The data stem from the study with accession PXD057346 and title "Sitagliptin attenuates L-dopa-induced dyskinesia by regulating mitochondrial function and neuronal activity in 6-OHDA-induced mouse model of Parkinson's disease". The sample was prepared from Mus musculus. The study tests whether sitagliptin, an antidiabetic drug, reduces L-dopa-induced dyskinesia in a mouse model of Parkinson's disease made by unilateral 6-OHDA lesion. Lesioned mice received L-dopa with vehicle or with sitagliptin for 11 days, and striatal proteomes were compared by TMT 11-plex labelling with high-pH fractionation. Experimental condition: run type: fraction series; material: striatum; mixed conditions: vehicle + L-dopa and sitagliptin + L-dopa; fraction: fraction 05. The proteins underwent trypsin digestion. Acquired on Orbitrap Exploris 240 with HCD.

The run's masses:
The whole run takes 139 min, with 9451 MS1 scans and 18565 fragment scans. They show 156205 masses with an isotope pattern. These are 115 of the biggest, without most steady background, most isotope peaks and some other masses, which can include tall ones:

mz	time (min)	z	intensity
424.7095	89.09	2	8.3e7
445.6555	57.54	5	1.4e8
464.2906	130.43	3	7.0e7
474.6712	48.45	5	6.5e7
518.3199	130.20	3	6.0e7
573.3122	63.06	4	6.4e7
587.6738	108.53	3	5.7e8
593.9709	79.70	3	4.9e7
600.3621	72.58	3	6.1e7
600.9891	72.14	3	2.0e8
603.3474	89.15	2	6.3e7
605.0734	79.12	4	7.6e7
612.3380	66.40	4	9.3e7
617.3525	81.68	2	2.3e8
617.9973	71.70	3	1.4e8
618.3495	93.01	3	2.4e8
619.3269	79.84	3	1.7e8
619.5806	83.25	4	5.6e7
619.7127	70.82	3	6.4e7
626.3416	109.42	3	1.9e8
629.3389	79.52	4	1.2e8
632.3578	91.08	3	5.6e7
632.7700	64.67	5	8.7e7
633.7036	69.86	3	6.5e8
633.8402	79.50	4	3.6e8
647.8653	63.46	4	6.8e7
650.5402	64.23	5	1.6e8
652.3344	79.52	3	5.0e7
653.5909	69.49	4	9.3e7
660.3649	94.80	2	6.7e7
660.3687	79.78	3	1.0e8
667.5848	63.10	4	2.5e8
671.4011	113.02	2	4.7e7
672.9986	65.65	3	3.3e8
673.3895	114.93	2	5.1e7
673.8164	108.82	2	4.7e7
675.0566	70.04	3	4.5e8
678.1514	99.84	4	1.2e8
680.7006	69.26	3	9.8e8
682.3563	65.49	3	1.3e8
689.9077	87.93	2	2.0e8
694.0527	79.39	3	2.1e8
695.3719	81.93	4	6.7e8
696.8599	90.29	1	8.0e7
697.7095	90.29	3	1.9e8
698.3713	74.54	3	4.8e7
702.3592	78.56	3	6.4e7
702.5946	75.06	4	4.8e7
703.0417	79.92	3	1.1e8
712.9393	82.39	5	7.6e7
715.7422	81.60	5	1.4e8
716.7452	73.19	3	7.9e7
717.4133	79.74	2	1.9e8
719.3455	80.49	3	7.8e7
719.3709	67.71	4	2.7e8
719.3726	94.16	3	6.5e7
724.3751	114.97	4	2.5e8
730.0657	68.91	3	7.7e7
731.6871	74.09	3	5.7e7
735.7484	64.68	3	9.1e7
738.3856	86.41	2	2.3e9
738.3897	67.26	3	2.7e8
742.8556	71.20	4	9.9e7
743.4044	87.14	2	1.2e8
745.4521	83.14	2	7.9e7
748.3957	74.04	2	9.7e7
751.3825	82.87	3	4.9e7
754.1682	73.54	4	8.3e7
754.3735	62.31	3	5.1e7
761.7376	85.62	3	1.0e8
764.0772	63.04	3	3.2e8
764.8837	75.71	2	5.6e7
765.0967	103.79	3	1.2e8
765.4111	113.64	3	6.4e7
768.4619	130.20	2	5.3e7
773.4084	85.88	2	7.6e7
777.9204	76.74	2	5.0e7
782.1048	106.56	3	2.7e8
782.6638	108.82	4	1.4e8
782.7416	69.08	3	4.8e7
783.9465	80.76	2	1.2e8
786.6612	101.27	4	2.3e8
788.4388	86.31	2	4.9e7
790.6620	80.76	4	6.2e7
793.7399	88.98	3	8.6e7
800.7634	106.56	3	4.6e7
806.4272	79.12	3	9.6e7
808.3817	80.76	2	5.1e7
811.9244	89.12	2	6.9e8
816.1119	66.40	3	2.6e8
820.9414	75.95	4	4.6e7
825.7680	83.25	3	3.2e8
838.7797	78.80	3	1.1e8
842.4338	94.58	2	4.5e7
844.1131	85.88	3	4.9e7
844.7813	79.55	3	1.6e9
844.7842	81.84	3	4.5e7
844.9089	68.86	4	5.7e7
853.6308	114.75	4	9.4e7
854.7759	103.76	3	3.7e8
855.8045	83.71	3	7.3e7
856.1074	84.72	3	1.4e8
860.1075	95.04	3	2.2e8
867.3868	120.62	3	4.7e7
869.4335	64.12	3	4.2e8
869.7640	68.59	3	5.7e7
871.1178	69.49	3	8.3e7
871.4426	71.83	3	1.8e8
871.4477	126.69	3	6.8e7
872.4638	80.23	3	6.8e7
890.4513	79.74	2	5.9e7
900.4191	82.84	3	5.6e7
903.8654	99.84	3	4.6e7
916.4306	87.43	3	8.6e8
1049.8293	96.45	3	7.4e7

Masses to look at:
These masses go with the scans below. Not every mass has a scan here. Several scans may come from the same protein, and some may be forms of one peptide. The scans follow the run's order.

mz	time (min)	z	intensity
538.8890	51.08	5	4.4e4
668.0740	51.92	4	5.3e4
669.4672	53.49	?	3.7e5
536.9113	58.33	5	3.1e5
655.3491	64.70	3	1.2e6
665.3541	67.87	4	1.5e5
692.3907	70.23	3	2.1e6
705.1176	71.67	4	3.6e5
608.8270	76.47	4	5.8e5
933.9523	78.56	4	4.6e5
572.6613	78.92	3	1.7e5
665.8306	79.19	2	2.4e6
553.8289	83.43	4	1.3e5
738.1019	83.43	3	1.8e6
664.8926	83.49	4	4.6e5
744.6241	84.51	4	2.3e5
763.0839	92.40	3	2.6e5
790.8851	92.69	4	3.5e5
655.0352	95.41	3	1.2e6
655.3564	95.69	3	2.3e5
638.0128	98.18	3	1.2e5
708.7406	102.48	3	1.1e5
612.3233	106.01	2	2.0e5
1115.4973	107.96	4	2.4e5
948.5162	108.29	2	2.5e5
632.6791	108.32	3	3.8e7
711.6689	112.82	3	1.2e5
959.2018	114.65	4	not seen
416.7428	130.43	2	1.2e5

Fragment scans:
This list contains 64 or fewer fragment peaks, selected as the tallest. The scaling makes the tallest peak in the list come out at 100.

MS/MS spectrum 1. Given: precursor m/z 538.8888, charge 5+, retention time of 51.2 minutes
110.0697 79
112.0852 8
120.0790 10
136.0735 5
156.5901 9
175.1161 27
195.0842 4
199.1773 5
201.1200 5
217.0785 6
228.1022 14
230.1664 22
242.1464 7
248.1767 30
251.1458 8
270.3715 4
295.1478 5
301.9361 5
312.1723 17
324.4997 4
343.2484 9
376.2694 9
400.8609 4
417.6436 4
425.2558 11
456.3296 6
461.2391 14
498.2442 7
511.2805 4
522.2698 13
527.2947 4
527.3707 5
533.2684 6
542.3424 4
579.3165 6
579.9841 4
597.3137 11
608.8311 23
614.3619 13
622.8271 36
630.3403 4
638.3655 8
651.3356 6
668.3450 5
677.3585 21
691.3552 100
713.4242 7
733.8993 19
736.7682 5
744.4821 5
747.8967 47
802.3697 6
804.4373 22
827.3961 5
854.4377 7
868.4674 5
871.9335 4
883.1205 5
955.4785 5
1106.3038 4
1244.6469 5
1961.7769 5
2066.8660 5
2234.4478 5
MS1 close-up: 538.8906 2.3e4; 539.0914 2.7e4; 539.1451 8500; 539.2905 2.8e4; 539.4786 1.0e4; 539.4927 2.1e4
Proposed peptide: (+229.16)-ILATEDRSEHLIQTDTVNLHR
Conf.: 0.99
Close rivals: none
From: Ras-related protein Rab-9A (Rab9a, Q9R0M6)
Matched peaks: y1+ = 175.1161; y2+ = 312.1723; y2++ = 156.5901; y3+ = 425.2558; y5+ = 638.3655; y7+ = 854.4377; y8+ = 955.4785; b1+ = 343.2484; b2+ = 456.3296; b3+ = 527.3707; b9+ = 1244.6469; b9++ = 622.8271; b10++ = 691.3552; b10+++ = 461.2391; b11++ = 747.8967; b12++ = 804.4373; b13++ = 868.4674; b13+++ = 579.3165; b15+++ = 651.3356; y2-NH3+ = 295.1478; y4-NH3+ = 522.2698; y9-H2O++ = 533.2684; int. TV = 201.1200; int. SE = 217.0785; int. IQ = 242.1464; int. HL = 251.1458; imm H = 110.0697; imm R-NH3 = 112.0852; whole tag = 230.1664

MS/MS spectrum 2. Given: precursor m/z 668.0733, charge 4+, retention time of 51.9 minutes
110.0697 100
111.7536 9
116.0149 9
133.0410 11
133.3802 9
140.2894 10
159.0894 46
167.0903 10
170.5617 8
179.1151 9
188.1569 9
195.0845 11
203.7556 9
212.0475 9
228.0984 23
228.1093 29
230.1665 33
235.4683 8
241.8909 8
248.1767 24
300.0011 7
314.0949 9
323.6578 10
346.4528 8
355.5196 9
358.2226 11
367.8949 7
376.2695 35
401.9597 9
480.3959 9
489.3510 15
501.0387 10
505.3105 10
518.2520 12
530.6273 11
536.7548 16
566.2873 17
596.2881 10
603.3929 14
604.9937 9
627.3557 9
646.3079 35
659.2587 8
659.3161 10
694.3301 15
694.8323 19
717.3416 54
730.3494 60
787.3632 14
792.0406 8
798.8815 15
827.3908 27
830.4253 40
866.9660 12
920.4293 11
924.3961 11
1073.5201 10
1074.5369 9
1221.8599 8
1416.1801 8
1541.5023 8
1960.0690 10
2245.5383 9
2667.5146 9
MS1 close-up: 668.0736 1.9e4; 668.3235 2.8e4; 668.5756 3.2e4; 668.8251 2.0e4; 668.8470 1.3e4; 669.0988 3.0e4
Proposed peptide: (+229.16)-QC(+57.02)QALWGHAAADRFC(+57.02)YEK(+229.16)
Conf.: 0.99
Close rivals: none
From: Disintegrin and metalloproteinase domain-containing protein 11 (Adam11, Q9R1V4)
Matched peaks: y1+ = 376.2695; y2+ = 505.3105; y6++ = 566.2873; y8++ = 659.3161; y9++ = 694.8323; y10++ = 730.3494; y11++ = 798.8815; y12++ = 827.3908; y13++ = 920.4293; b1+ = 358.2226; b2+ = 518.2520; b3+ = 646.3079; b4+ = 717.3416; b5+ = 830.4253; b7+ = 1073.5201; int. GH-CO = 167.0903; int. GH = 195.0845; imm H = 110.0697; imm C(cam) = 133.0410; imm W = 159.0894; whole tag = 230.1665

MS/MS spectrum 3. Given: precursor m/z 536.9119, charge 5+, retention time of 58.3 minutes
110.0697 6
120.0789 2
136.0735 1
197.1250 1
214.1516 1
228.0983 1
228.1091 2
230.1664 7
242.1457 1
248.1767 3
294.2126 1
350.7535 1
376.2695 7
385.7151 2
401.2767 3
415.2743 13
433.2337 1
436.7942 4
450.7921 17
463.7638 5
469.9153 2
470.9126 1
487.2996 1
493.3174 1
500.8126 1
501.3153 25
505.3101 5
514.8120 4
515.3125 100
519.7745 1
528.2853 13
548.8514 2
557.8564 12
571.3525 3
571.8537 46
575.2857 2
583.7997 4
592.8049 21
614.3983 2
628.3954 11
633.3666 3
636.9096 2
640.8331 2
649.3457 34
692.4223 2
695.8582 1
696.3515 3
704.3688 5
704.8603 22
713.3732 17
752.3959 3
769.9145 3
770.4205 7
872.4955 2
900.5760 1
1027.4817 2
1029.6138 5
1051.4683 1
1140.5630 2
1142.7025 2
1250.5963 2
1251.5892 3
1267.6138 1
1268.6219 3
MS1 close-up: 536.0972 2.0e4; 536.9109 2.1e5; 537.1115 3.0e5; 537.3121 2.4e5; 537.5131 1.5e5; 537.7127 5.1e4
Proposed peptide: (+229.16)-K(+229.16)LEAELLQIEERHQEK(+229.16)
Conf.: 0.99
Close rivals: none
From: SWI/SNF-related matrix-associated actin-dependent regulator of chromatin subfamily E member 1 (Smarce1, O54941)
Matched peaks: y1+ = 376.2695; y2+ = 505.3101; y3+ = 633.3666; y4+ = 770.4205; y4++ = 385.7151; y5++ = 463.7638; y6++ = 528.2853; y7++ = 592.8049; y8++ = 649.3457; y8+++ = 433.2337; y9++ = 713.3732; y10++ = 769.9145; b1++ = 294.2126; b2++ = 350.7535; b3++ = 415.2743; b4+ = 900.5760; b4++ = 450.7921; b5+ = 1029.6138; b5++ = 515.3125; b6+ = 1142.7025; b6++ = 571.8537; b7++ = 628.3954; b8++ = 692.4223; y2-H2O+ = 487.2996; y6-NH3++ = 519.7745; y7-H2O++ = 583.7997; y8-NH3++ = 640.8331; y9-H2O++ = 704.3688; y9-NH3++ = 704.8603; int. LQ-CO = 214.1516; int. LQ = 242.1457; imm H = 110.0697; whole tag = 230.1664

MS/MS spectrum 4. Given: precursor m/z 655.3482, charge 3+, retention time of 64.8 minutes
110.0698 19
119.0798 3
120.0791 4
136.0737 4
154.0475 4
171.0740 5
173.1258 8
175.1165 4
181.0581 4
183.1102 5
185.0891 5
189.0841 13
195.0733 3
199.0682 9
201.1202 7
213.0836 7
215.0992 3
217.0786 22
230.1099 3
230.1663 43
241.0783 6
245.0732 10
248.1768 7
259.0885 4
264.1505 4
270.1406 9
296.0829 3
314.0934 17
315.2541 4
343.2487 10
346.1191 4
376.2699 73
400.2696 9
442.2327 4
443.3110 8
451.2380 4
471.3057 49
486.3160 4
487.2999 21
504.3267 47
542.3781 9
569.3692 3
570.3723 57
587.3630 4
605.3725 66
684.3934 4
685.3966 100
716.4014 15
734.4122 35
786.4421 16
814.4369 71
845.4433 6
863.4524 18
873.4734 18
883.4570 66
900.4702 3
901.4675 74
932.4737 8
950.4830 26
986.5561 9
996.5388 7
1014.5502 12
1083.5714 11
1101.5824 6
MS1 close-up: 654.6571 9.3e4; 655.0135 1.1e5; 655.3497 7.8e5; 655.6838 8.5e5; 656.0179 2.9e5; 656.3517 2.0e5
Proposed peptide: (+229.16)-LGAVDESLSEETQK(+229.16)
Conf.: 0.99
Close rivals: none
From: ERO1-like protein alpha (Ero1a, Q8R180)
Matched peaks: y1+ = 376.2699; y2+ = 504.3267; y3+ = 605.3725; y4+ = 734.4122; y5+ = 863.4524; y6+ = 950.4830; b1+ = 343.2487; b2+ = 400.2696; b3+ = 471.3057; b4+ = 570.3723; b5+ = 685.3966; b6+ = 814.4369; b7+ = 901.4675; b8+ = 1014.5502; b9+ = 1101.5824; y2-H2O+ = 486.3160; y2-NH3+ = 487.2999; y3-H2O+ = 587.3630; y4-H2O+ = 716.4014; y5-H2O+ = 845.4433; y6-H2O+ = 932.4737; b7-H2O+ = 883.4570; b8-H2O+ = 996.5388; b9-H2O+ = 1083.5714; a1+ = 315.2541; a3+ = 443.3110; a4+ = 542.3781; a6+ = 786.4421; a7+ = 873.4734; a8+ = 986.5561; int. SL-CO = 173.1258; int. SL-H2O = 183.1102; int. ES-CO = 189.0841; int. ES-H2O = 199.0682; int. SL = 201.1202; int. VD = 215.0992; int. ES = 217.0786; int. TQ = 230.1099; int. EE-H2O = 241.0783; int. DE = 245.0732; int. EE = 259.0885; int. SEE = 346.1191; whole tag = 230.1663

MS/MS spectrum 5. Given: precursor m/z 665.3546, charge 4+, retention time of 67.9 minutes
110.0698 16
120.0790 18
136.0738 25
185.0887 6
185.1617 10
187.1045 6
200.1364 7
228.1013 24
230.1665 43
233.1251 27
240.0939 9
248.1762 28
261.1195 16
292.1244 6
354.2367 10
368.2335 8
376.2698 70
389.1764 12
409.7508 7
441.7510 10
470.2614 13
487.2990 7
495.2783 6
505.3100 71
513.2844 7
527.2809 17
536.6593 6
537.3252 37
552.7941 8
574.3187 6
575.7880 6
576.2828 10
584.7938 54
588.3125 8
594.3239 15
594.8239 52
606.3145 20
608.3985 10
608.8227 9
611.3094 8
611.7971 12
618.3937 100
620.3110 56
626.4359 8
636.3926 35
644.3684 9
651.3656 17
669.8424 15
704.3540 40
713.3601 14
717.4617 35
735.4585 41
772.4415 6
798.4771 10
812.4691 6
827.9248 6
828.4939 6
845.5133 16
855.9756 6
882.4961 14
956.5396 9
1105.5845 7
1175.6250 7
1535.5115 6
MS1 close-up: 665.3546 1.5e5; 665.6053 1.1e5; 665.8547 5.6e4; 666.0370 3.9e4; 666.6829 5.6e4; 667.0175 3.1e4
Proposed peptide: (+229.16)-LGHVVM(+15.99)GNN(+0.98)AVSPYQQVIEK(+229.16)
Conf.: 0.95
Close rivals: none
From: Eukaryotic translation initiation factor 3 subunit E (Eif3e, P60229)
Matched peaks: y1+ = 376.2698; y2+ = 505.3100; y3+ = 618.3937; y4+ = 717.4617; y5+ = 845.5133; b3+ = 537.3252; b4+ = 636.3926; b5+ = 735.4585; b5++ = 368.2335; b6+ = 882.4961; b6++ = 441.7510; b7++ = 470.2614; b8++ = 527.2809; b9++ = 584.7938; b10++ = 620.3110; b11++ = 669.8424; b12++ = 713.3601; y2-H2O+ = 487.2990; y5-NH3+ = 828.4939; y6-NH3+ = 956.5396; b9-H2O++ = 575.7880; b9-NH3++ = 576.2828; b10-CH4SO+ = 1175.6250; b10-H2O++ = 611.3094; b10-NH3++ = 611.7971; b12-H2O++ = 704.3540; a4+ = 608.3985; int. SP = 185.0887; int. VS = 187.1045; int. PY-CO = 233.1251; int. PY = 261.1195; int. YQ = 292.1244; int. PYQ = 389.1764; imm H = 110.0698; imm Y = 136.0738; whole tag = 230.1665

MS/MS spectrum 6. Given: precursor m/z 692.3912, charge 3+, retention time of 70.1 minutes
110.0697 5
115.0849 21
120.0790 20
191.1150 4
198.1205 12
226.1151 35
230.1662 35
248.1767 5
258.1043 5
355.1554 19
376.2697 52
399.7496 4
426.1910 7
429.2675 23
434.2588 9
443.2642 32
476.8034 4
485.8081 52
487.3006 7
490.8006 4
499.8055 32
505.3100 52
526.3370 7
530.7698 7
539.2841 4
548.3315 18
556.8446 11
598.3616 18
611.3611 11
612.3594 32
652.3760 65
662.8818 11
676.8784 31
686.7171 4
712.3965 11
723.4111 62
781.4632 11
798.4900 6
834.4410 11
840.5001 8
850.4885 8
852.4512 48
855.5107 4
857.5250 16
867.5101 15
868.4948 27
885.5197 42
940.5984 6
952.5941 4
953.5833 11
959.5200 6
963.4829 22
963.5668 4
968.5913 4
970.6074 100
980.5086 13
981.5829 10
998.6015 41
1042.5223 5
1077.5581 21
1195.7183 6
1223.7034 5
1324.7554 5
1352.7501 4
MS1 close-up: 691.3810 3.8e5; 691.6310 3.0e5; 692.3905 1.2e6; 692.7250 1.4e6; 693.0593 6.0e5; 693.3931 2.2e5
Proposed peptide: (+229.16)-IRELGSLPQEAFEK(+229.16)
Conf.: 0.99
Close rivals: none
From: Structural maintenance of chromosomes protein 3 (Smc3, Q9CW03)
Matched peaks: y1+ = 376.2697; y2+ = 505.3100; y3+ = 652.3760; y4+ = 723.4111; y5+ = 852.4512; y6+ = 980.5086; y7+ = 1077.5581; y7++ = 539.2841; b5+ = 798.4900; b5++ = 399.7496; b6+ = 885.5197; b6++ = 443.2642; b7+ = 998.6015; b7++ = 499.8055; b8++ = 548.3315; b9+ = 1223.7034; b9++ = 612.3594; b10+ = 1352.7501; b10++ = 676.8784; b11++ = 712.3965; y2-H2O+ = 487.3006; y5-H2O+ = 834.4410; y6-NH3+ = 963.4829; y7-NH3++ = 530.7698; b3-NH3+ = 611.3611; b5-NH3+ = 781.4632; b6-H2O+ = 867.5101; b6-NH3+ = 868.4948; b6-H2O++ = 434.2588; b7-NH3+ = 981.5829; b7-H2O++ = 490.8006; a6+ = 857.5250; a7+ = 970.6074; a9+ = 1195.7183; a10+ = 1324.7554; p-NH3+++ = 686.7171; int. PQ-CO = 198.1205; int. PQ = 226.1151; int. QE = 258.1043; int. PQE = 355.1554; int. PQEA = 426.1910; imm F = 120.0790; whole tag = 230.1662

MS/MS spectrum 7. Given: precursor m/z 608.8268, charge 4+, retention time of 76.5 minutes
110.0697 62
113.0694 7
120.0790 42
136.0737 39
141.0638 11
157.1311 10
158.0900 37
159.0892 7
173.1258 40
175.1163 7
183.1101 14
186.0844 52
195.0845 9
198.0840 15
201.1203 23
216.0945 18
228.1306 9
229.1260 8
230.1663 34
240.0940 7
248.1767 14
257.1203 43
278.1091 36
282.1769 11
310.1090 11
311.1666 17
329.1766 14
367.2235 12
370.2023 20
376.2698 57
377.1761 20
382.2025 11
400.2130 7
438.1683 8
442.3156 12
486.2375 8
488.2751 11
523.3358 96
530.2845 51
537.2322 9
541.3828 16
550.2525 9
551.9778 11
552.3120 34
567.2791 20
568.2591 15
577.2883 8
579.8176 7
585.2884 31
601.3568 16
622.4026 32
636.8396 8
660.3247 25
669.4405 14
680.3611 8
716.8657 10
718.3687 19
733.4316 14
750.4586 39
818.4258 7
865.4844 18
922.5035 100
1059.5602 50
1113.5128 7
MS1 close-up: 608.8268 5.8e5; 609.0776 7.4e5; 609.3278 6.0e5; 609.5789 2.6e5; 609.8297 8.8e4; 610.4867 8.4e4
Proposed peptide: NAALNTIVTVYNVHGDQVFK(+229.16)
Conf.: 0.99
Close rivals: none
From: Cytoskeleton-associated protein 5 (Ckap5, A2AGT5)
Matched peaks: y1+ = 376.2698; y2+ = 523.3358; y3+ = 622.4026; y4+ = 750.4586; y5+ = 865.4844; y6+ = 922.5035; y7+ = 1059.5602; y7++ = 530.2845; y8++ = 579.8176; y9++ = 636.8396; y10++ = 718.3687; y12++ = 818.4258; b2+ = 186.0844; b3+ = 257.1203; b4+ = 370.2023; b6+ = 585.2884; y4-NH3+ = 733.4316; y4-NH3++ = 367.2235; b3-NH3+ = 240.0940; b6-H2O+ = 567.2791; b6-NH3+ = 568.2591; b7-H2O+ = 680.3611; a2+ = 158.0900; a3+ = 229.1260; int. VT-CO = 173.1258; int. VT-H2O = 183.1101; int. HG = 195.0845; int. NT-H2O = 198.0840; int. VT = 201.1203; int. NT = 216.0945; int. LN = 228.1306; int. YN = 278.1091; int. HGD = 310.1090; int. LNT-H2O = 311.1666; int. LNT = 329.1766; int. VYN = 377.1761; int. ALNT = 400.2130; int. HGDQ = 438.1683; imm H = 110.0697; imm F = 120.0790; imm Y = 136.0737; whole tag = 230.1663

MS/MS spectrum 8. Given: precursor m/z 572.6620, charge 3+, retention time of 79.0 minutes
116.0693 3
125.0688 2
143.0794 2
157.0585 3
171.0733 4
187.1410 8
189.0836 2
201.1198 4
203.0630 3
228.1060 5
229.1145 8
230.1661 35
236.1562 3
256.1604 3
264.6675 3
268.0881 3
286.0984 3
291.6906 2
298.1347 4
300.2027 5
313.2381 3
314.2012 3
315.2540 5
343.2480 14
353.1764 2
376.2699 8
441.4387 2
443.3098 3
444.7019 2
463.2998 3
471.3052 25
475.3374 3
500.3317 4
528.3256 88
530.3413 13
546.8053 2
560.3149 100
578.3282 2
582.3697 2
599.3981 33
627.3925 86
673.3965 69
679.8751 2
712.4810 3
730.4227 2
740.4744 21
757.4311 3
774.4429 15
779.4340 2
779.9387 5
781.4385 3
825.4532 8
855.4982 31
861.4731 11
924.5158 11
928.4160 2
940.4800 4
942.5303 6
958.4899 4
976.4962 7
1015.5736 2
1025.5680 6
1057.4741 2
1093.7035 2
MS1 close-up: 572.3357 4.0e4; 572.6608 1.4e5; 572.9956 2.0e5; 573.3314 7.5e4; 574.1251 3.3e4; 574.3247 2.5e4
Proposed peptide: (+229.16)-LQGVLDSTLN(-17.03)SK(+229.16)
Conf.: 0.75
Close rivals: none
From: Calcium-dependent secretion activator 1 (Cadps, Q80TJ1), if the peptide is right
Matched peaks: y1+ = 376.2699; y2+ = 463.2998; y3+ = 560.3149; y4+ = 673.3965; y5+ = 774.4429; y6+ = 861.4731; y7+ = 976.4962; b1+ = 343.2480; b2+ = 471.3052; b3+ = 528.3256; b4+ = 627.3925; b5+ = 740.4744; b6+ = 855.4982; b7+ = 942.5303; y7-H2O+ = 958.4899; b7-H2O+ = 924.5158; b8-H2O+ = 1025.5680; a1+ = 315.2540; a2+ = 443.3098; a3+ = 500.3317; a4+ = 599.3981; a5+ = 712.4810; int. ST-H2O = 171.0733; int. ST = 189.0836; int. LD-CO = 201.1198; int. DS = 203.0630; int. LD = 229.1145; int. LN(-17.03)S = 298.1347; whole tag = 230.1661

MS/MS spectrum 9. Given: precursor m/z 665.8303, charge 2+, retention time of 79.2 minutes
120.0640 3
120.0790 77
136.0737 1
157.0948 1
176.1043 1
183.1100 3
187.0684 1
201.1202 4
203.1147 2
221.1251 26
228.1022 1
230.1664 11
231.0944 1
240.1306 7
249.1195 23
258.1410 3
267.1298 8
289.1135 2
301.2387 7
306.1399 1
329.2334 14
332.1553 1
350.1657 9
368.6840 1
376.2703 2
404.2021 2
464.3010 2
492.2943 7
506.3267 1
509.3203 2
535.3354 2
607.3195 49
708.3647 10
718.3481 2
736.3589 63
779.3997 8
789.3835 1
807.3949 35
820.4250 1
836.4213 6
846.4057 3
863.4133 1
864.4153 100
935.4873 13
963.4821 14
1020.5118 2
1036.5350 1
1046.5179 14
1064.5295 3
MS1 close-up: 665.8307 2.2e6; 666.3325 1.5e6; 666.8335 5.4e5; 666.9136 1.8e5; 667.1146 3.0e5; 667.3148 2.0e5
Proposed peptide: (+229.16)-VYN(+0.98)EAGVTFT
Conf.: 0.99
Close rivals: none
From: Glutamate dehydrogenase 1, mitochondrial (Glud1, P26443)
Matched peaks: y1+ = 120.0640; y2+ = 267.1298; b1+ = 329.2334; b2+ = 492.2943; b3+ = 607.3195; b4+ = 736.3589; b5+ = 807.3949; b6+ = 864.4153; b7+ = 963.4821; b8+ = 1064.5295; y2-H2O+ = 249.1195; y3-H2O+ = 350.1657; b4-H2O+ = 718.3481; b5-H2O+ = 789.3835; b6-H2O+ = 846.4057; b8-H2O+ = 1046.5179; a1+ = 301.2387; a2+ = 464.3010; a4+ = 708.3647; a5+ = 779.3997; a6+ = 836.4213; a7+ = 935.4873; a8+ = 1036.5350; int. GV = 157.0948; int. VT-H2O = 183.1100; int. VT = 201.1202; int. GVT-H2O = 240.1306; int. GVT = 258.1410; imm F = 120.0790; imm Y = 136.0737; whole tag = 230.1664

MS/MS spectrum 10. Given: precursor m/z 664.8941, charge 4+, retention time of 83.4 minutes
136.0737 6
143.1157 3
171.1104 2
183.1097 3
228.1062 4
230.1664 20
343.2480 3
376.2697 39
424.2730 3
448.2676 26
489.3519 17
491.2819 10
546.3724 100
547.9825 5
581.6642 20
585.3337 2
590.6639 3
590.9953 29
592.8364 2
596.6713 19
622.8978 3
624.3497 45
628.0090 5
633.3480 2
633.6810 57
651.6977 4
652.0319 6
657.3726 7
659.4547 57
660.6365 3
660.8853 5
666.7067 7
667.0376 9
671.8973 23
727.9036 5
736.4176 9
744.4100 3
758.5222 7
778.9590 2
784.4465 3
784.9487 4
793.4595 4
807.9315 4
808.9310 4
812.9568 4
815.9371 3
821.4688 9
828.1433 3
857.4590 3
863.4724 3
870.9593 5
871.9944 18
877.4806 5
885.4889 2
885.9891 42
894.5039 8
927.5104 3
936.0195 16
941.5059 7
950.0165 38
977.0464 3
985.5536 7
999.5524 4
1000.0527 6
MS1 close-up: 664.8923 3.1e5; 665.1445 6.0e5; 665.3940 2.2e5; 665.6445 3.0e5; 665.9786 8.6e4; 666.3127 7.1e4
Proposed peptide: (+229.16)-LLREEK(+229.16)DELGEQVLGLK(+229.16)
Conf.: 0.99
Close rivals: none
From: E3 ubiquitin-protein ligase BRE1B (Rnf40, Q3U319)
Matched peaks: y1+ = 376.2697; y2+ = 489.3519; y3+ = 546.3724; y4+ = 659.4547; y5+ = 758.5222; b1+ = 343.2480; b7++ = 671.8973; b7+++ = 448.2676; b8++ = 736.4176; b8+++ = 491.2819; b10++ = 821.4688; b10+++ = 547.9825; b11++ = 885.9891; b11+++ = 590.9953; b12++ = 950.0165; b12+++ = 633.6810; b13++ = 999.5524; b13+++ = 666.7067; b8-NH3++ = 727.9036; b9-NH3++ = 784.4465; b10-NH3++ = 812.9568; b11-NH3++ = 877.4806; b12-NH3++ = 941.5059; p-NH3++++ = 660.6365; int. LG-CO = 143.1157; int. LG = 171.1104; whole tag = 230.1664; p-NH3++++ 13C = 660.8853; b13+++ 13C = 667.0376; b9-NH3++ 13C = 784.9487; b13++ 13C = 1000.0527

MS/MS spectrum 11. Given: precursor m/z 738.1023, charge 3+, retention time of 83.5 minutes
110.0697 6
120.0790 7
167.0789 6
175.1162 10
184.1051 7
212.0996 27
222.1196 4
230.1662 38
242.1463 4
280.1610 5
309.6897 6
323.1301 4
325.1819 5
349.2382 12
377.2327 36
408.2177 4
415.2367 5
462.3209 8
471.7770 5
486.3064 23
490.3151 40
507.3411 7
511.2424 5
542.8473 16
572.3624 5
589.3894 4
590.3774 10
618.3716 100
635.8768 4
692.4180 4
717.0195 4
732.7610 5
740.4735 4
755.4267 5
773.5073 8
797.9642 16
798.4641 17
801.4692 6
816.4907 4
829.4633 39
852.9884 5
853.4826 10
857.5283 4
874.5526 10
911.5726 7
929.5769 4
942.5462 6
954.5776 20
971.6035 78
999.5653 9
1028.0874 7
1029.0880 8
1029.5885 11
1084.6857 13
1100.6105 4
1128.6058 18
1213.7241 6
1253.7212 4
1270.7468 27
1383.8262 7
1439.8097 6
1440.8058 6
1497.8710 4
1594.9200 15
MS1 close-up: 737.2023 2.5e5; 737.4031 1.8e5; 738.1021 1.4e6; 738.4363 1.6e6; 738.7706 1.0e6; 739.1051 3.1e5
Proposed peptide: (+229.16)-FIQPNIGELPTALK(+229.16)GR
Conf.: 0.99
Close rivals: none
From: Cytoskeleton-associated protein 5 (Ckap5, A2AGT5)
Matched peaks: y1+ = 175.1162; y3+ = 589.3894; y5+ = 773.5073; y6+ = 874.5526; y7+ = 971.6035; y7++ = 486.3064; y8+ = 1084.6857; y8++ = 542.8473; y9+ = 1213.7241; y10+ = 1270.7468; y10++ = 635.8768; y11+ = 1383.8262; y11++ = 692.4180; y12+ = 1497.8710; y13+ = 1594.9200; y13++ = 797.9642; b1+ = 377.2327; b2+ = 490.3151; b3+ = 618.3716; b5+ = 829.4633; b6+ = 942.5462; b7+ = 999.5653; b8+ = 1128.6058; y3-NH3+ = 572.3624; y6-NH3+ = 857.5283; y7-NH3+ = 954.5776; y10-NH3+ = 1253.7212; y14-H2O++ = 852.9884; y14-NH3++ = 853.4826; a1+ = 349.2382; a2+ = 462.3209; a3+ = 590.3774; a5+ = 801.4692; a8+ = 1100.6105; int. PN-CO = 184.1051; int. PN = 212.0996; int. IQ = 242.1463; int. PNI = 325.1819; int. PNIGE = 511.2424; int. PTALK(+229.16) = 740.4735; imm F = 120.0790; whole tag = 230.1662; y13++ 13C = 798.4641

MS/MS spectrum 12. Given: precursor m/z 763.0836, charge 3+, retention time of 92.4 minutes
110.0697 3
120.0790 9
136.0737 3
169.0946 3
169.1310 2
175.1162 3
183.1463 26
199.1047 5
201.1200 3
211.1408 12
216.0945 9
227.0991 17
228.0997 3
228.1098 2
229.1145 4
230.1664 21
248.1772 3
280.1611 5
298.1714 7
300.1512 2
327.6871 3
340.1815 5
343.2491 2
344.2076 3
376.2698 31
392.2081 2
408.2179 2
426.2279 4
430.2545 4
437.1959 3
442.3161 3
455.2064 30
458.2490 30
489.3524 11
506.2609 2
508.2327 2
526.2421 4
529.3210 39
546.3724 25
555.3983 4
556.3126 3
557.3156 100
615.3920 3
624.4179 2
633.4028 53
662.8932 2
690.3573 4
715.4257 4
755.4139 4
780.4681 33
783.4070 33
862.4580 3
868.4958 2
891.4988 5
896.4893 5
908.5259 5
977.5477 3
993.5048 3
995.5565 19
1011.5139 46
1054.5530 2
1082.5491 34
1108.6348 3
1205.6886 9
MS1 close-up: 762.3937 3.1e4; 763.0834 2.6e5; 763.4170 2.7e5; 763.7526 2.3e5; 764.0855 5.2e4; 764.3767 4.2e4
Proposed peptide: (+229.16)-GGNVPQ(+0.98)LDAPISQFSGLK(+229.16)
Conf.: 0.99
Close rivals: none
From: Calcium-dependent secretion activator 1 (Cadps, Q80TJ1)
Matched peaks: y1+ = 376.2698; y2+ = 489.3524; y3+ = 546.3724; y4+ = 633.4028; y5+ = 780.4681; y6+ = 908.5259; y7+ = 995.5565; y8+ = 1108.6348; y9+ = 1205.6886; b2+ = 344.2076; b3+ = 458.2490; b4+ = 557.3156; b6+ = 783.4070; b7+ = 896.4893; b8+ = 1011.5139; b9+ = 1082.5491; y4-H2O+ = 615.3920; y6-NH3+ = 891.4988; y7-H2O+ = 977.5477; b8-H2O+ = 993.5048; a3+ = 430.2545; a4+ = 529.3210; a6+ = 755.4139; a7+ = 868.4958; a9+ = 1054.5530; int. AP = 169.0946; int. PI-CO = 183.1463; int. PQ(+0.98)-CO = 199.1047; int. IS = 201.1200; int. PI = 211.1408; int. SQ = 216.0945; int. PQ(+0.98) = 227.0991; int. LD = 229.1145; int. PIS-H2O = 280.1611; int. PIS = 298.1714; int. LDA = 300.1512; int. PQ(+0.98)L = 340.1815; int. PISQ = 426.2279; int. PQ(+0.98)LD = 455.2064; int. PQ(+0.98)LDA = 526.2421; imm F = 120.0790; whole tag = 230.1664; int. PQ(+0.98) 13C = 228.0997

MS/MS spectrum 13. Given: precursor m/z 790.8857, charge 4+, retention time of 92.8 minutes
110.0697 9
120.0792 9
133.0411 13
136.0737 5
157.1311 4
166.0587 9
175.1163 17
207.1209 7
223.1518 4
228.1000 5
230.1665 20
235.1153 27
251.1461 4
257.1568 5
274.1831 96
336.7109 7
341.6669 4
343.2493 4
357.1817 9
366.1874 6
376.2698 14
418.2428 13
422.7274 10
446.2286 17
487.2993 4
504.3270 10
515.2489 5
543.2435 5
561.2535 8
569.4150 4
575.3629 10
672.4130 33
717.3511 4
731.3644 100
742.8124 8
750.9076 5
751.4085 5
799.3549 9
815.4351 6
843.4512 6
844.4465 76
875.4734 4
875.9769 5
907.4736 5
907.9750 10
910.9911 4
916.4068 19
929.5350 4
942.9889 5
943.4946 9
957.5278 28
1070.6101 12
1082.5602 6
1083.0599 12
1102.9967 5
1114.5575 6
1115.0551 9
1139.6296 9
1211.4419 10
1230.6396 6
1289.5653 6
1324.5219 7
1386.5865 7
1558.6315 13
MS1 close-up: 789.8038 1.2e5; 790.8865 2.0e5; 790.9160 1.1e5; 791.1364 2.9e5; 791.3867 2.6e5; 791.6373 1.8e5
Proposed peptide: (+229.16)-STPTDLILC(+57.02)VPHLYSC(+57.02)LEDRN(+0.98)GDVR
Conf.: 0.99
Close rivals: none
From: a variant or close relative of Cytoskeleton-associated protein 5 (Ckap5, A2AGT5)
Matched peaks: y1+ = 175.1163; y2+ = 274.1831; y4+ = 446.2286; y5+ = 561.2535; y6+ = 717.3511; y12++ = 742.8124; y13++ = 799.3549; y15++ = 916.4068; b2+ = 418.2428; b5+ = 731.3644; b6+ = 844.4465; b7+ = 957.5278; b8+ = 1070.6101; b9+ = 1230.6396; y2-NH3+ = 257.1568; y5-H2O+ = 543.2435; a3+ = 487.2993; a7+ = 929.5350; int. PH-CO = 207.1209; int. HL-CO = 223.1518; int. PH = 235.1153; int. HL = 251.1461; imm H = 110.0697; imm C(cam) = 133.0411; imm Y = 136.0737; whole tag = 230.1665

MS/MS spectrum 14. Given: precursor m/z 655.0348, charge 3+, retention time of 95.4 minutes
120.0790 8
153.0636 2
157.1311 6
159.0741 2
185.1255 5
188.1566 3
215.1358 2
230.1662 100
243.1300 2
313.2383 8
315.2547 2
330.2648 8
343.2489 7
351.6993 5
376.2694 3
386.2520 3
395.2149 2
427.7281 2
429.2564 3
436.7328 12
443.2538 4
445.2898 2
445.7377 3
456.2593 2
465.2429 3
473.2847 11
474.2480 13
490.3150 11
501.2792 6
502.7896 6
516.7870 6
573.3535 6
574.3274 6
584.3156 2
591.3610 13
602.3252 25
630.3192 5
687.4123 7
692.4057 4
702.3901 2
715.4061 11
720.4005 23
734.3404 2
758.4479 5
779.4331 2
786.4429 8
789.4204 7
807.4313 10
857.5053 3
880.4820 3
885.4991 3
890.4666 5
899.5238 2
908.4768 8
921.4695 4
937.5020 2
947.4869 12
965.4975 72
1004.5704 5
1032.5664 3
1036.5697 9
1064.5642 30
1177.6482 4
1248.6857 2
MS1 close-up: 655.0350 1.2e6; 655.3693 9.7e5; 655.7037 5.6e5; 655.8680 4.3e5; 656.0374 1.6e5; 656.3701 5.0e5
Proposed peptide: (+229.16)-LFTESTGVLALED(-18.01)K(+229.16)
Conf.: 0.90
Close rivals: none
From: Calcium-dependent secretion activator 1 (Cadps, Q80TJ1) (or a close relative)
Matched peaks: y1+ = 376.2694; y2+ = 473.2847; y3+ = 602.3252; y4+ = 715.4061; y5+ = 786.4429; y6+ = 899.5238; b1+ = 343.2489; b2+ = 490.3150; b3+ = 591.3610; b4+ = 720.4005; b5+ = 807.4313; b6+ = 908.4768; b7+ = 965.4975; b8+ = 1064.5642; b9+ = 1177.6482; b10+ = 1248.6857; y2-NH3+ = 456.2593; y3-H2O+ = 584.3156; b3-H2O+ = 573.3535; b4-H2O+ = 702.3901; b5-H2O+ = 789.4204; b6-H2O+ = 890.4666; b7-H2O+ = 947.4869; a1+ = 315.2547; a4+ = 692.4057; a5+ = 779.4331; a6+ = 880.4820; a7+ = 937.5020; a8+ = 1036.5697; int. LA-CO = 157.1311; int. TG = 159.0741; int. LA = 185.1255; int. LE-CO = 215.1358; int. LE = 243.1300; imm F = 120.0790; whole tag = 230.1662

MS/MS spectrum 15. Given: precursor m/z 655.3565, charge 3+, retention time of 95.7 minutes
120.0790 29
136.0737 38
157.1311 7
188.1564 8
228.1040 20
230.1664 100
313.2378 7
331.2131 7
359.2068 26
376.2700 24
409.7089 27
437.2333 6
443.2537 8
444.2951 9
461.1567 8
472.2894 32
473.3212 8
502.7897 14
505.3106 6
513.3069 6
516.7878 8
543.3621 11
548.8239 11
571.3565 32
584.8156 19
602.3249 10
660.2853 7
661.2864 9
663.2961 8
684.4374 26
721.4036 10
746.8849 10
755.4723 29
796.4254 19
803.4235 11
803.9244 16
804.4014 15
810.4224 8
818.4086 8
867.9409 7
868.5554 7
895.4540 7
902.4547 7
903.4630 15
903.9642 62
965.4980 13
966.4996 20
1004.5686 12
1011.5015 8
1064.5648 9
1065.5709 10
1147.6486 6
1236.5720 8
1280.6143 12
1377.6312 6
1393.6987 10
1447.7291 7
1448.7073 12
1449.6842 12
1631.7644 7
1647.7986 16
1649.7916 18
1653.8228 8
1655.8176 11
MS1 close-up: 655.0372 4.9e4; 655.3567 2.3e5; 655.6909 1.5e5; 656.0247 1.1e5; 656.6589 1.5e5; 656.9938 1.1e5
Proposed peptide: unassigned

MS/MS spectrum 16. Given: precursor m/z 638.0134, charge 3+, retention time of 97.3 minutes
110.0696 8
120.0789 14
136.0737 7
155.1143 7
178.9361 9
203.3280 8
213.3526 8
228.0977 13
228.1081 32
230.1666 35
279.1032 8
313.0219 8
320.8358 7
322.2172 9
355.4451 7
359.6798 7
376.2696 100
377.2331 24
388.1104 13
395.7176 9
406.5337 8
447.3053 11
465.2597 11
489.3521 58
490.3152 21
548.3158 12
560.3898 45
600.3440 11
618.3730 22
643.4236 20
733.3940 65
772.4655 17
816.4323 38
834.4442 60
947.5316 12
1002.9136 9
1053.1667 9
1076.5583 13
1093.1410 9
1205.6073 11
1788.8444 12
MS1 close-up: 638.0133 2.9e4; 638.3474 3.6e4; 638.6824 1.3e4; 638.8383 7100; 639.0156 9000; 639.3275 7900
Proposed peptide: (+229.16)-FLQDTIEEM(+15.99)ALK(+229.16)
Conf.: 0.99
Close rivals: none
From: Mitochondrial proton/calcium exchanger protein (Letm1, Q9Z2I0)
Matched peaks: y1+ = 376.2696; y2+ = 489.3521; y3+ = 560.3898; b1+ = 377.2331; b2+ = 490.3152; b3+ = 618.3730; b4+ = 733.3940; b5+ = 834.4442; b6+ = 947.5316; b7+ = 1076.5583; b8+ = 1205.6073; y4-CH4SO+ = 643.4236; y5-CH4SO+ = 772.4655; b5-H2O+ = 816.4323; imm F = 120.0789; whole tag = 230.1666

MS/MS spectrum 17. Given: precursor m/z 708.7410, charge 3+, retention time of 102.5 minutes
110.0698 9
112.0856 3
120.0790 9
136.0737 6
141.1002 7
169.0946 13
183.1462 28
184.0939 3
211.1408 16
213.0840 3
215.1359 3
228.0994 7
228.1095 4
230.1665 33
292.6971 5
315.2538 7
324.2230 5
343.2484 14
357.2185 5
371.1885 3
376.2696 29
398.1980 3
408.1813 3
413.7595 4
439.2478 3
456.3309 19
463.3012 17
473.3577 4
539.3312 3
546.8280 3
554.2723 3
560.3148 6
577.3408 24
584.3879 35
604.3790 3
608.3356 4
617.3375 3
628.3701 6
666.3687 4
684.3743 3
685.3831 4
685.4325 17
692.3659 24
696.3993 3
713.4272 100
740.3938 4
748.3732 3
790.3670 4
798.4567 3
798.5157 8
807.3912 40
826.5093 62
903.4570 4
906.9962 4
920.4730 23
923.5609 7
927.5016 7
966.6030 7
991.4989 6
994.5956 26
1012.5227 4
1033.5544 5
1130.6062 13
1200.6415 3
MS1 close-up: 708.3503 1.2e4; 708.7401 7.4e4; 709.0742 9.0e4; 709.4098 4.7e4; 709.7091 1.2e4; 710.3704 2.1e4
Proposed peptide: (+229.16)-ILQELPAPLLDDNSK(+229.16)
Conf.: 0.99
Close rivals: none
From: Elongator complex protein 4 (Elp4, Q9ER73)
Matched peaks: y1+ = 376.2696; y2+ = 463.3012; y3+ = 577.3408; y4+ = 692.3659; y5+ = 807.3912; y6+ = 920.4730; y7+ = 1033.5544; y8+ = 1130.6062; b1+ = 343.2484; b2+ = 456.3309; b3+ = 584.3879; b4+ = 713.4272; b5+ = 826.5093; b6+ = 923.5609; b7+ = 994.5956; y3-NH3+ = 560.3148; y5-NH3+ = 790.3670; b4-NH3+ = 696.3993; a1+ = 315.2538; a4+ = 685.4325; a5+ = 798.5157; a7+ = 966.6030; int. PA-CO = 141.1002; int. PA = 169.0946; int. LP-CO = 183.1462; int. LP = 211.1408; int. PLL = 324.2230; int. LQE = 371.1885; int. PLLD = 439.2478; int. PLLDD = 554.2723; whole tag = 230.1665

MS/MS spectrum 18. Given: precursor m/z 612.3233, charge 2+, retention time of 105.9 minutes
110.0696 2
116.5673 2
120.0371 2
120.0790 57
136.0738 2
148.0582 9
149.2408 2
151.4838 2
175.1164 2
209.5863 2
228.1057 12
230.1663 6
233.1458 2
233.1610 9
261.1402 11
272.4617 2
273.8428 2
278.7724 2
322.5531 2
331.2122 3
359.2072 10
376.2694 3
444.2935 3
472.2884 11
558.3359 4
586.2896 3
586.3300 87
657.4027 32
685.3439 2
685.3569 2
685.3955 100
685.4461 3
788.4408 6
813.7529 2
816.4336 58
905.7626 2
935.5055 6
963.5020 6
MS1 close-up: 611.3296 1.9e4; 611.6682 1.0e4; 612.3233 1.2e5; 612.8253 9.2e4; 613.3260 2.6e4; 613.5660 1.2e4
Proposed peptide: (+229.16)-ELNVMFIE
Conf.: 0.99
Close rivals: none
From: Ras-related protein Rab-6A (Rab6a, P35279)
Matched peaks: y1+ = 148.0582; y2+ = 261.1402; b1+ = 359.2072; b2+ = 472.2884; b3+ = 586.3300; b4+ = 685.3955; b5+ = 816.4336; b6+ = 963.5020; a1+ = 331.2122; a2+ = 444.2935; a3+ = 558.3359; a4+ = 657.4027; a5+ = 788.4408; a6+ = 935.5055; imm F = 120.0790; whole tag = 230.1663

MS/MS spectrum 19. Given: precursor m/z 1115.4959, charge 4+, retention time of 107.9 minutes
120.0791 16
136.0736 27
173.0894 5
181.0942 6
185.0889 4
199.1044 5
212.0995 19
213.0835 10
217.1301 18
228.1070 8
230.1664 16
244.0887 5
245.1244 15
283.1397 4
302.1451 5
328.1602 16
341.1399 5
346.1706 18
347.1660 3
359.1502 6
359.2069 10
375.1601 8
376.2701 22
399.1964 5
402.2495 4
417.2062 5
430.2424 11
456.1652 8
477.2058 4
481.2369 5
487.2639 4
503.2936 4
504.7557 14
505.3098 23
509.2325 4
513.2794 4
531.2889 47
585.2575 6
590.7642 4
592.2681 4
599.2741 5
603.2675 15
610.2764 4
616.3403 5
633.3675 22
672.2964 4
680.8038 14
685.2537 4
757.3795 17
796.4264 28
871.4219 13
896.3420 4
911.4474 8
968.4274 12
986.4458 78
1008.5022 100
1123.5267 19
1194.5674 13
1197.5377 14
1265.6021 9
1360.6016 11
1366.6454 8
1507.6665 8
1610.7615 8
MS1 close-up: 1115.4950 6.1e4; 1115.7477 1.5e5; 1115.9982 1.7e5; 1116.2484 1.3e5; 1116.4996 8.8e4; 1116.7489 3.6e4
Proposed peptide: (+229.16)-EATPENDPNYFMNEPTFYTSDGVPFTAADPDYQEK(+229.16)
Conf.: 0.99
Close rivals: none
From: Polyadenylate-binding protein-interacting protein 1 (Paip1, Q8VE62)
Matched peaks: y1+ = 376.2701; y2+ = 505.3098; y3+ = 633.3675; y4+ = 796.4264; y5+ = 911.4474; y6+ = 1008.5022; y6++ = 504.7557; y7+ = 1123.5267; y8+ = 1194.5674; y9+ = 1265.6021; y10+ = 1366.6454; y12+ = 1610.7615; b1+ = 359.2069; b2+ = 430.2424; b3+ = 531.2889; b5+ = 757.3795; b6+ = 871.4219; b7+ = 986.4458; b9+ = 1197.5377; b10+ = 1360.6016; b11+ = 1507.6665; y3-NH3+ = 616.3403; b3-H2O+ = 513.2794; b7-H2O+ = 968.4274; a2+ = 402.2495; a3+ = 503.2936; int. AT = 173.0894; int. TP-H2O = 181.0942; int. DP-CO = 185.0889; int. TP = 199.1044; int. PN = 212.0995; int. DP = 213.0835; int. PF-CO = 217.1301; int. EN = 244.0887; int. PF = 245.1244; int. PTF-H2O = 328.1602; int. PEN = 341.1399; int. PTF = 346.1706; int. SDGV = 359.1502; int. PNY = 375.1601; int. PFTA = 417.2062; int. PEND = 456.1652; int. PTFY = 509.2325; int. PFTAAD = 603.2675; int. PTFYT = 610.2764; imm F = 120.0791; imm Y = 136.0736; whole tag = 230.1664

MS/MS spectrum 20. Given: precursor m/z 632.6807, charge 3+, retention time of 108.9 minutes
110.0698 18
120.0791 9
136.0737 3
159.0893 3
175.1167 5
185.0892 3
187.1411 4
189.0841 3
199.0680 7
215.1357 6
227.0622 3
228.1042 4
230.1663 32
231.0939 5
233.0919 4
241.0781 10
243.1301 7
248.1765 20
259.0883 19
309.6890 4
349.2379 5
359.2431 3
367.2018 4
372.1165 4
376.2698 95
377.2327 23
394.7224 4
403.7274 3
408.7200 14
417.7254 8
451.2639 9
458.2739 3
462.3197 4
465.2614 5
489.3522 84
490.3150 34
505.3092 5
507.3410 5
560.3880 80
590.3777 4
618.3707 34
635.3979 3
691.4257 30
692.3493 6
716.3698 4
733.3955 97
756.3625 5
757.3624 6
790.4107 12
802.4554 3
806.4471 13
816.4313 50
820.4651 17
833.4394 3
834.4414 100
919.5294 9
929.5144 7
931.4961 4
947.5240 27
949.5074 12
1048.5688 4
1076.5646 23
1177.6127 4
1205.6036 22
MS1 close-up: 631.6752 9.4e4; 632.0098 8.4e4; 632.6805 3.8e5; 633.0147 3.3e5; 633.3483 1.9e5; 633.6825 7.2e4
Relative to scan 16, the neutral mass is about 16.00 Da lighter. Shared peaks include that scan's b4+, b5+, b6+, b7+, b8+, y1+, y2+ and y3+.
Proposed peptide: (+229.16)-FLQDTIEEMALK(+229.16)
Conf.: 0.99
Close rivals: none
From: Mitochondrial proton/calcium exchanger protein (Letm1, Q9Z2I0)
Matched peaks: y1+ = 376.2698; y2+ = 489.3522; y3+ = 560.3880; y4+ = 691.4257; y5+ = 820.4651; y6+ = 949.5074; b1+ = 377.2327; b2+ = 490.3150; b3+ = 618.3707; b4+ = 733.3955; b5+ = 834.4414; b6+ = 947.5240; b7+ = 1076.5646; b8+ = 1205.6036; y1-NH3+ = 359.2431; y5-H2O+ = 802.4554; y6-H2O+ = 931.4961; b4-NH3+ = 716.3698; b5-H2O+ = 816.4313; b6-H2O+ = 929.5144; a1+ = 349.2379; a2+ = 462.3197; a3+ = 590.3777; a5+ = 806.4471; a6+ = 919.5294; a7+ = 1048.5688; a8+ = 1177.6127; int. TI-CO = 187.1411; int. TI = 215.1357; int. EE-CO = 231.0939; int. EE-H2O = 241.0781; int. IE = 243.1301; int. EE = 259.0883; imm F = 120.0791; whole tag = 230.1663

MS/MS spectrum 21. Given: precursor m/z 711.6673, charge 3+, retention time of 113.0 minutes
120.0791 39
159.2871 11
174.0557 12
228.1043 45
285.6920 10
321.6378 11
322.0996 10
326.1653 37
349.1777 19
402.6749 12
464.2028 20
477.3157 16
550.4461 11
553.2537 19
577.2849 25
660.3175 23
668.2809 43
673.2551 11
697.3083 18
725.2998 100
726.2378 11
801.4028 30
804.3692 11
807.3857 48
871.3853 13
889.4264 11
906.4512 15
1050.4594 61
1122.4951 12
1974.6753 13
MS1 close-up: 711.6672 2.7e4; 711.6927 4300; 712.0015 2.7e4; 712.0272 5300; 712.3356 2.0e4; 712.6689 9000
Proposed peptide: (+229.16)-C(+57.02)YN(+0.98)GPLDLVFM(+15.99)IDSSR
Conf.: 0.99
Close rivals: none
From: Matrilin-4 (Matn4, O89029)
Matched peaks: y3+ = 349.1777; y4+ = 464.2028; y5+ = 577.2849; y7+ = 871.3853; b2+ = 553.2537; b3+ = 668.2809; b4+ = 725.2998; b7+ = 1050.4594; y6-CH4SO+ = 660.3175; y7-CH4SO+ = 807.3857; y8-CH4SO+ = 906.4512; a4+ = 697.3083; int. PLD = 326.1653; imm F = 120.0791

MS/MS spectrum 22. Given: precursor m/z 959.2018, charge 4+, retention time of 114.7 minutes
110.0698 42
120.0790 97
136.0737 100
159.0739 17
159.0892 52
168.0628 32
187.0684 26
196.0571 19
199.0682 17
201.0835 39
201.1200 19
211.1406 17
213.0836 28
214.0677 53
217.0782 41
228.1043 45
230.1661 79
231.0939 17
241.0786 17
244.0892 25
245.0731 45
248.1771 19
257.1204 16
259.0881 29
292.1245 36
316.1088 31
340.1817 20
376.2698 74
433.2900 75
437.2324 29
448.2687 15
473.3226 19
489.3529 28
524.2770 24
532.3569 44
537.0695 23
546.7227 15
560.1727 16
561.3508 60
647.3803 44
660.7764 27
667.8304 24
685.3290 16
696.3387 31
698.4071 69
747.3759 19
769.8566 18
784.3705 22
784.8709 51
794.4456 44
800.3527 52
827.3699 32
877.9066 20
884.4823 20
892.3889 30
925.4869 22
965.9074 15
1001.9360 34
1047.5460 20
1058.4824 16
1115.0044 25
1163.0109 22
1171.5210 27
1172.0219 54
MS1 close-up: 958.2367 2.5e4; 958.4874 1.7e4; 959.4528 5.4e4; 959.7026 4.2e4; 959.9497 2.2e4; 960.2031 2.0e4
Proposed peptide: (+229.16)-EYYN(+0.98)QTGRIPDWC(+57.02)SLNNPPLEMMFDVGK(+229.16)
Conf.: 0.90
Close rivals: none
From: Actin-related protein 10 (Actr10, Q9QZB7)
Matched peaks: y1+ = 376.2698; y2+ = 433.2900; y3+ = 532.3569; y4+ = 647.3803; y5+ = 794.4456; y6+ = 925.4869; b3+ = 685.3290; b4+ = 800.3527; b11++ = 784.3705; b17++ = 1171.5210; b17-NH3++ = 1163.0109; int. PLE = 340.1817; int. PPLE = 437.2324; imm F = 120.0790; imm Y = 136.0737; imm W = 159.0892; whole tag = 230.1661; b17++ 13C = 1172.0219

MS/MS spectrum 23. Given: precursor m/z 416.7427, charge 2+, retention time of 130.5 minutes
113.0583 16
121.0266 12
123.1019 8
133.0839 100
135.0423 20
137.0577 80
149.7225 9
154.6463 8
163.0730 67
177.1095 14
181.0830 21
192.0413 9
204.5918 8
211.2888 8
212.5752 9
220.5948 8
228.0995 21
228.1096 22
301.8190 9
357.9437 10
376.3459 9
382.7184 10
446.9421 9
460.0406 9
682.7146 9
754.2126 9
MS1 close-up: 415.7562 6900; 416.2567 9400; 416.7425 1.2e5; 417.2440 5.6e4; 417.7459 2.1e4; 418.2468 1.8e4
Proposed peptide: unidentified

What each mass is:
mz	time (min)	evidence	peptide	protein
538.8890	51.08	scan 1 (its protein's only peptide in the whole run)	(+229.16)-ILATEDRSEHLIQTDTVNLHR	Rab9a (rests on one peptide)
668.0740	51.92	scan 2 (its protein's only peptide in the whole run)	(+229.16)-QC(+57.02)QALWGHAAADRFC(+57.02)YEK(+229.16)	Adam11 (rests on one peptide)
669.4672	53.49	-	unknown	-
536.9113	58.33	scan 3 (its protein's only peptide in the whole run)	(+229.16)-K(+229.16)LEAELLQIEERHQEK(+229.16)	Smarce1 (rests on one peptide)
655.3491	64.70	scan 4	(+229.16)-LGAVDESLSEETQK(+229.16)	Ero1a
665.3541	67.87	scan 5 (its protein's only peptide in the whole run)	(+229.16)-LGHVVM(+15.99)GNN(+0.98)AVSPYQQVIEK(+229.16)	Eif3e (rests on one peptide)
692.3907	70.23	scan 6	(+229.16)-IRELGSLPQEAFEK(+229.16)	Smc3
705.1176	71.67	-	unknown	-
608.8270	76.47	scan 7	NAALNTIVTVYNVHGDQVFK(+229.16)	Ckap5
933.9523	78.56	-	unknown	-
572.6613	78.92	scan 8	(+229.16)-LQGVLDSTLN(-17.03)SK(+229.16) (uncertain)	Cadps, if the peptide is right
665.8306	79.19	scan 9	(+229.16)-VYN(+0.98)EAGVTFT	Glud1
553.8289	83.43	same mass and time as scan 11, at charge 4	(+229.16)-FIQPNIGELPTALK(+229.16)GR	Ckap5
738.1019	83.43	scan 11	(+229.16)-FIQPNIGELPTALK(+229.16)GR	Ckap5
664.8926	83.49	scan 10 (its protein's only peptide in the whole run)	(+229.16)-LLREEK(+229.16)DELGEQVLGLK(+229.16)	Rnf40 (rests on one peptide)
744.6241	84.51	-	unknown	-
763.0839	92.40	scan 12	(+229.16)-GGNVPQ(+0.98)LDAPISQFSGLK(+229.16)	Cadps
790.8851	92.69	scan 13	(+229.16)-STPTDLILC(+57.02)VPHLYSC(+57.02)LEDRN(+0.98)GDVR	a variant or close relative of Ckap5
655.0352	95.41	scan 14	(+229.16)-LFTESTGVLALED(-18.01)K(+229.16)	Cadps (or a close relative)
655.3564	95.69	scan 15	unknown	-
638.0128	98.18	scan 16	(+229.16)-FLQDTIEEM(+15.99)ALK(+229.16)	Letm1
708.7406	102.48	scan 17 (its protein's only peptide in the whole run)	(+229.16)-ILQELPAPLLDDNSK(+229.16)	Elp4 (rests on one peptide)
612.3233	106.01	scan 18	(+229.16)-ELNVMFIE	Rab6a
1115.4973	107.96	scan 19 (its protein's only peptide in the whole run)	(+229.16)-EATPENDPNYFMNEPTFYTSDGVPFTAADPDYQEK(+229.16)	Paip1 (rests on one peptide)
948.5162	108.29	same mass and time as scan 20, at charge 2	(+229.16)-FLQDTIEEMALK(+229.16)	Letm1
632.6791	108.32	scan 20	(+229.16)-FLQDTIEEMALK(+229.16)	Letm1
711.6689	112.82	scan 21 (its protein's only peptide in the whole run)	(+229.16)-C(+57.02)YN(+0.98)GPLDLVFM(+15.99)IDSSR	Matn4 (rests on one peptide)
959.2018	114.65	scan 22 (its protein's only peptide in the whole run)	(+229.16)-EYYN(+0.98)QTGRIPDWC(+57.02)SLNNPPLEMMFDVGK(+229.16)	Actr10 (rests on one peptide)
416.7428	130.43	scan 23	unknown	-

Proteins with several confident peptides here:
- Scans 7, 11 and 13: 3 peptides of Cytoskeleton-associated protein 5 (Ckap5, A2AGT5) or of its close relatives.
- Scans 12 and 14: 2 peptides of Calcium-dependent secretion activator 1 (Cadps, Q80TJ1). These scans cover residues 460-473 and 640-657 of its 1355 residues. 1 of the peptides could also come from a close relative. Scan 8 may belong here too.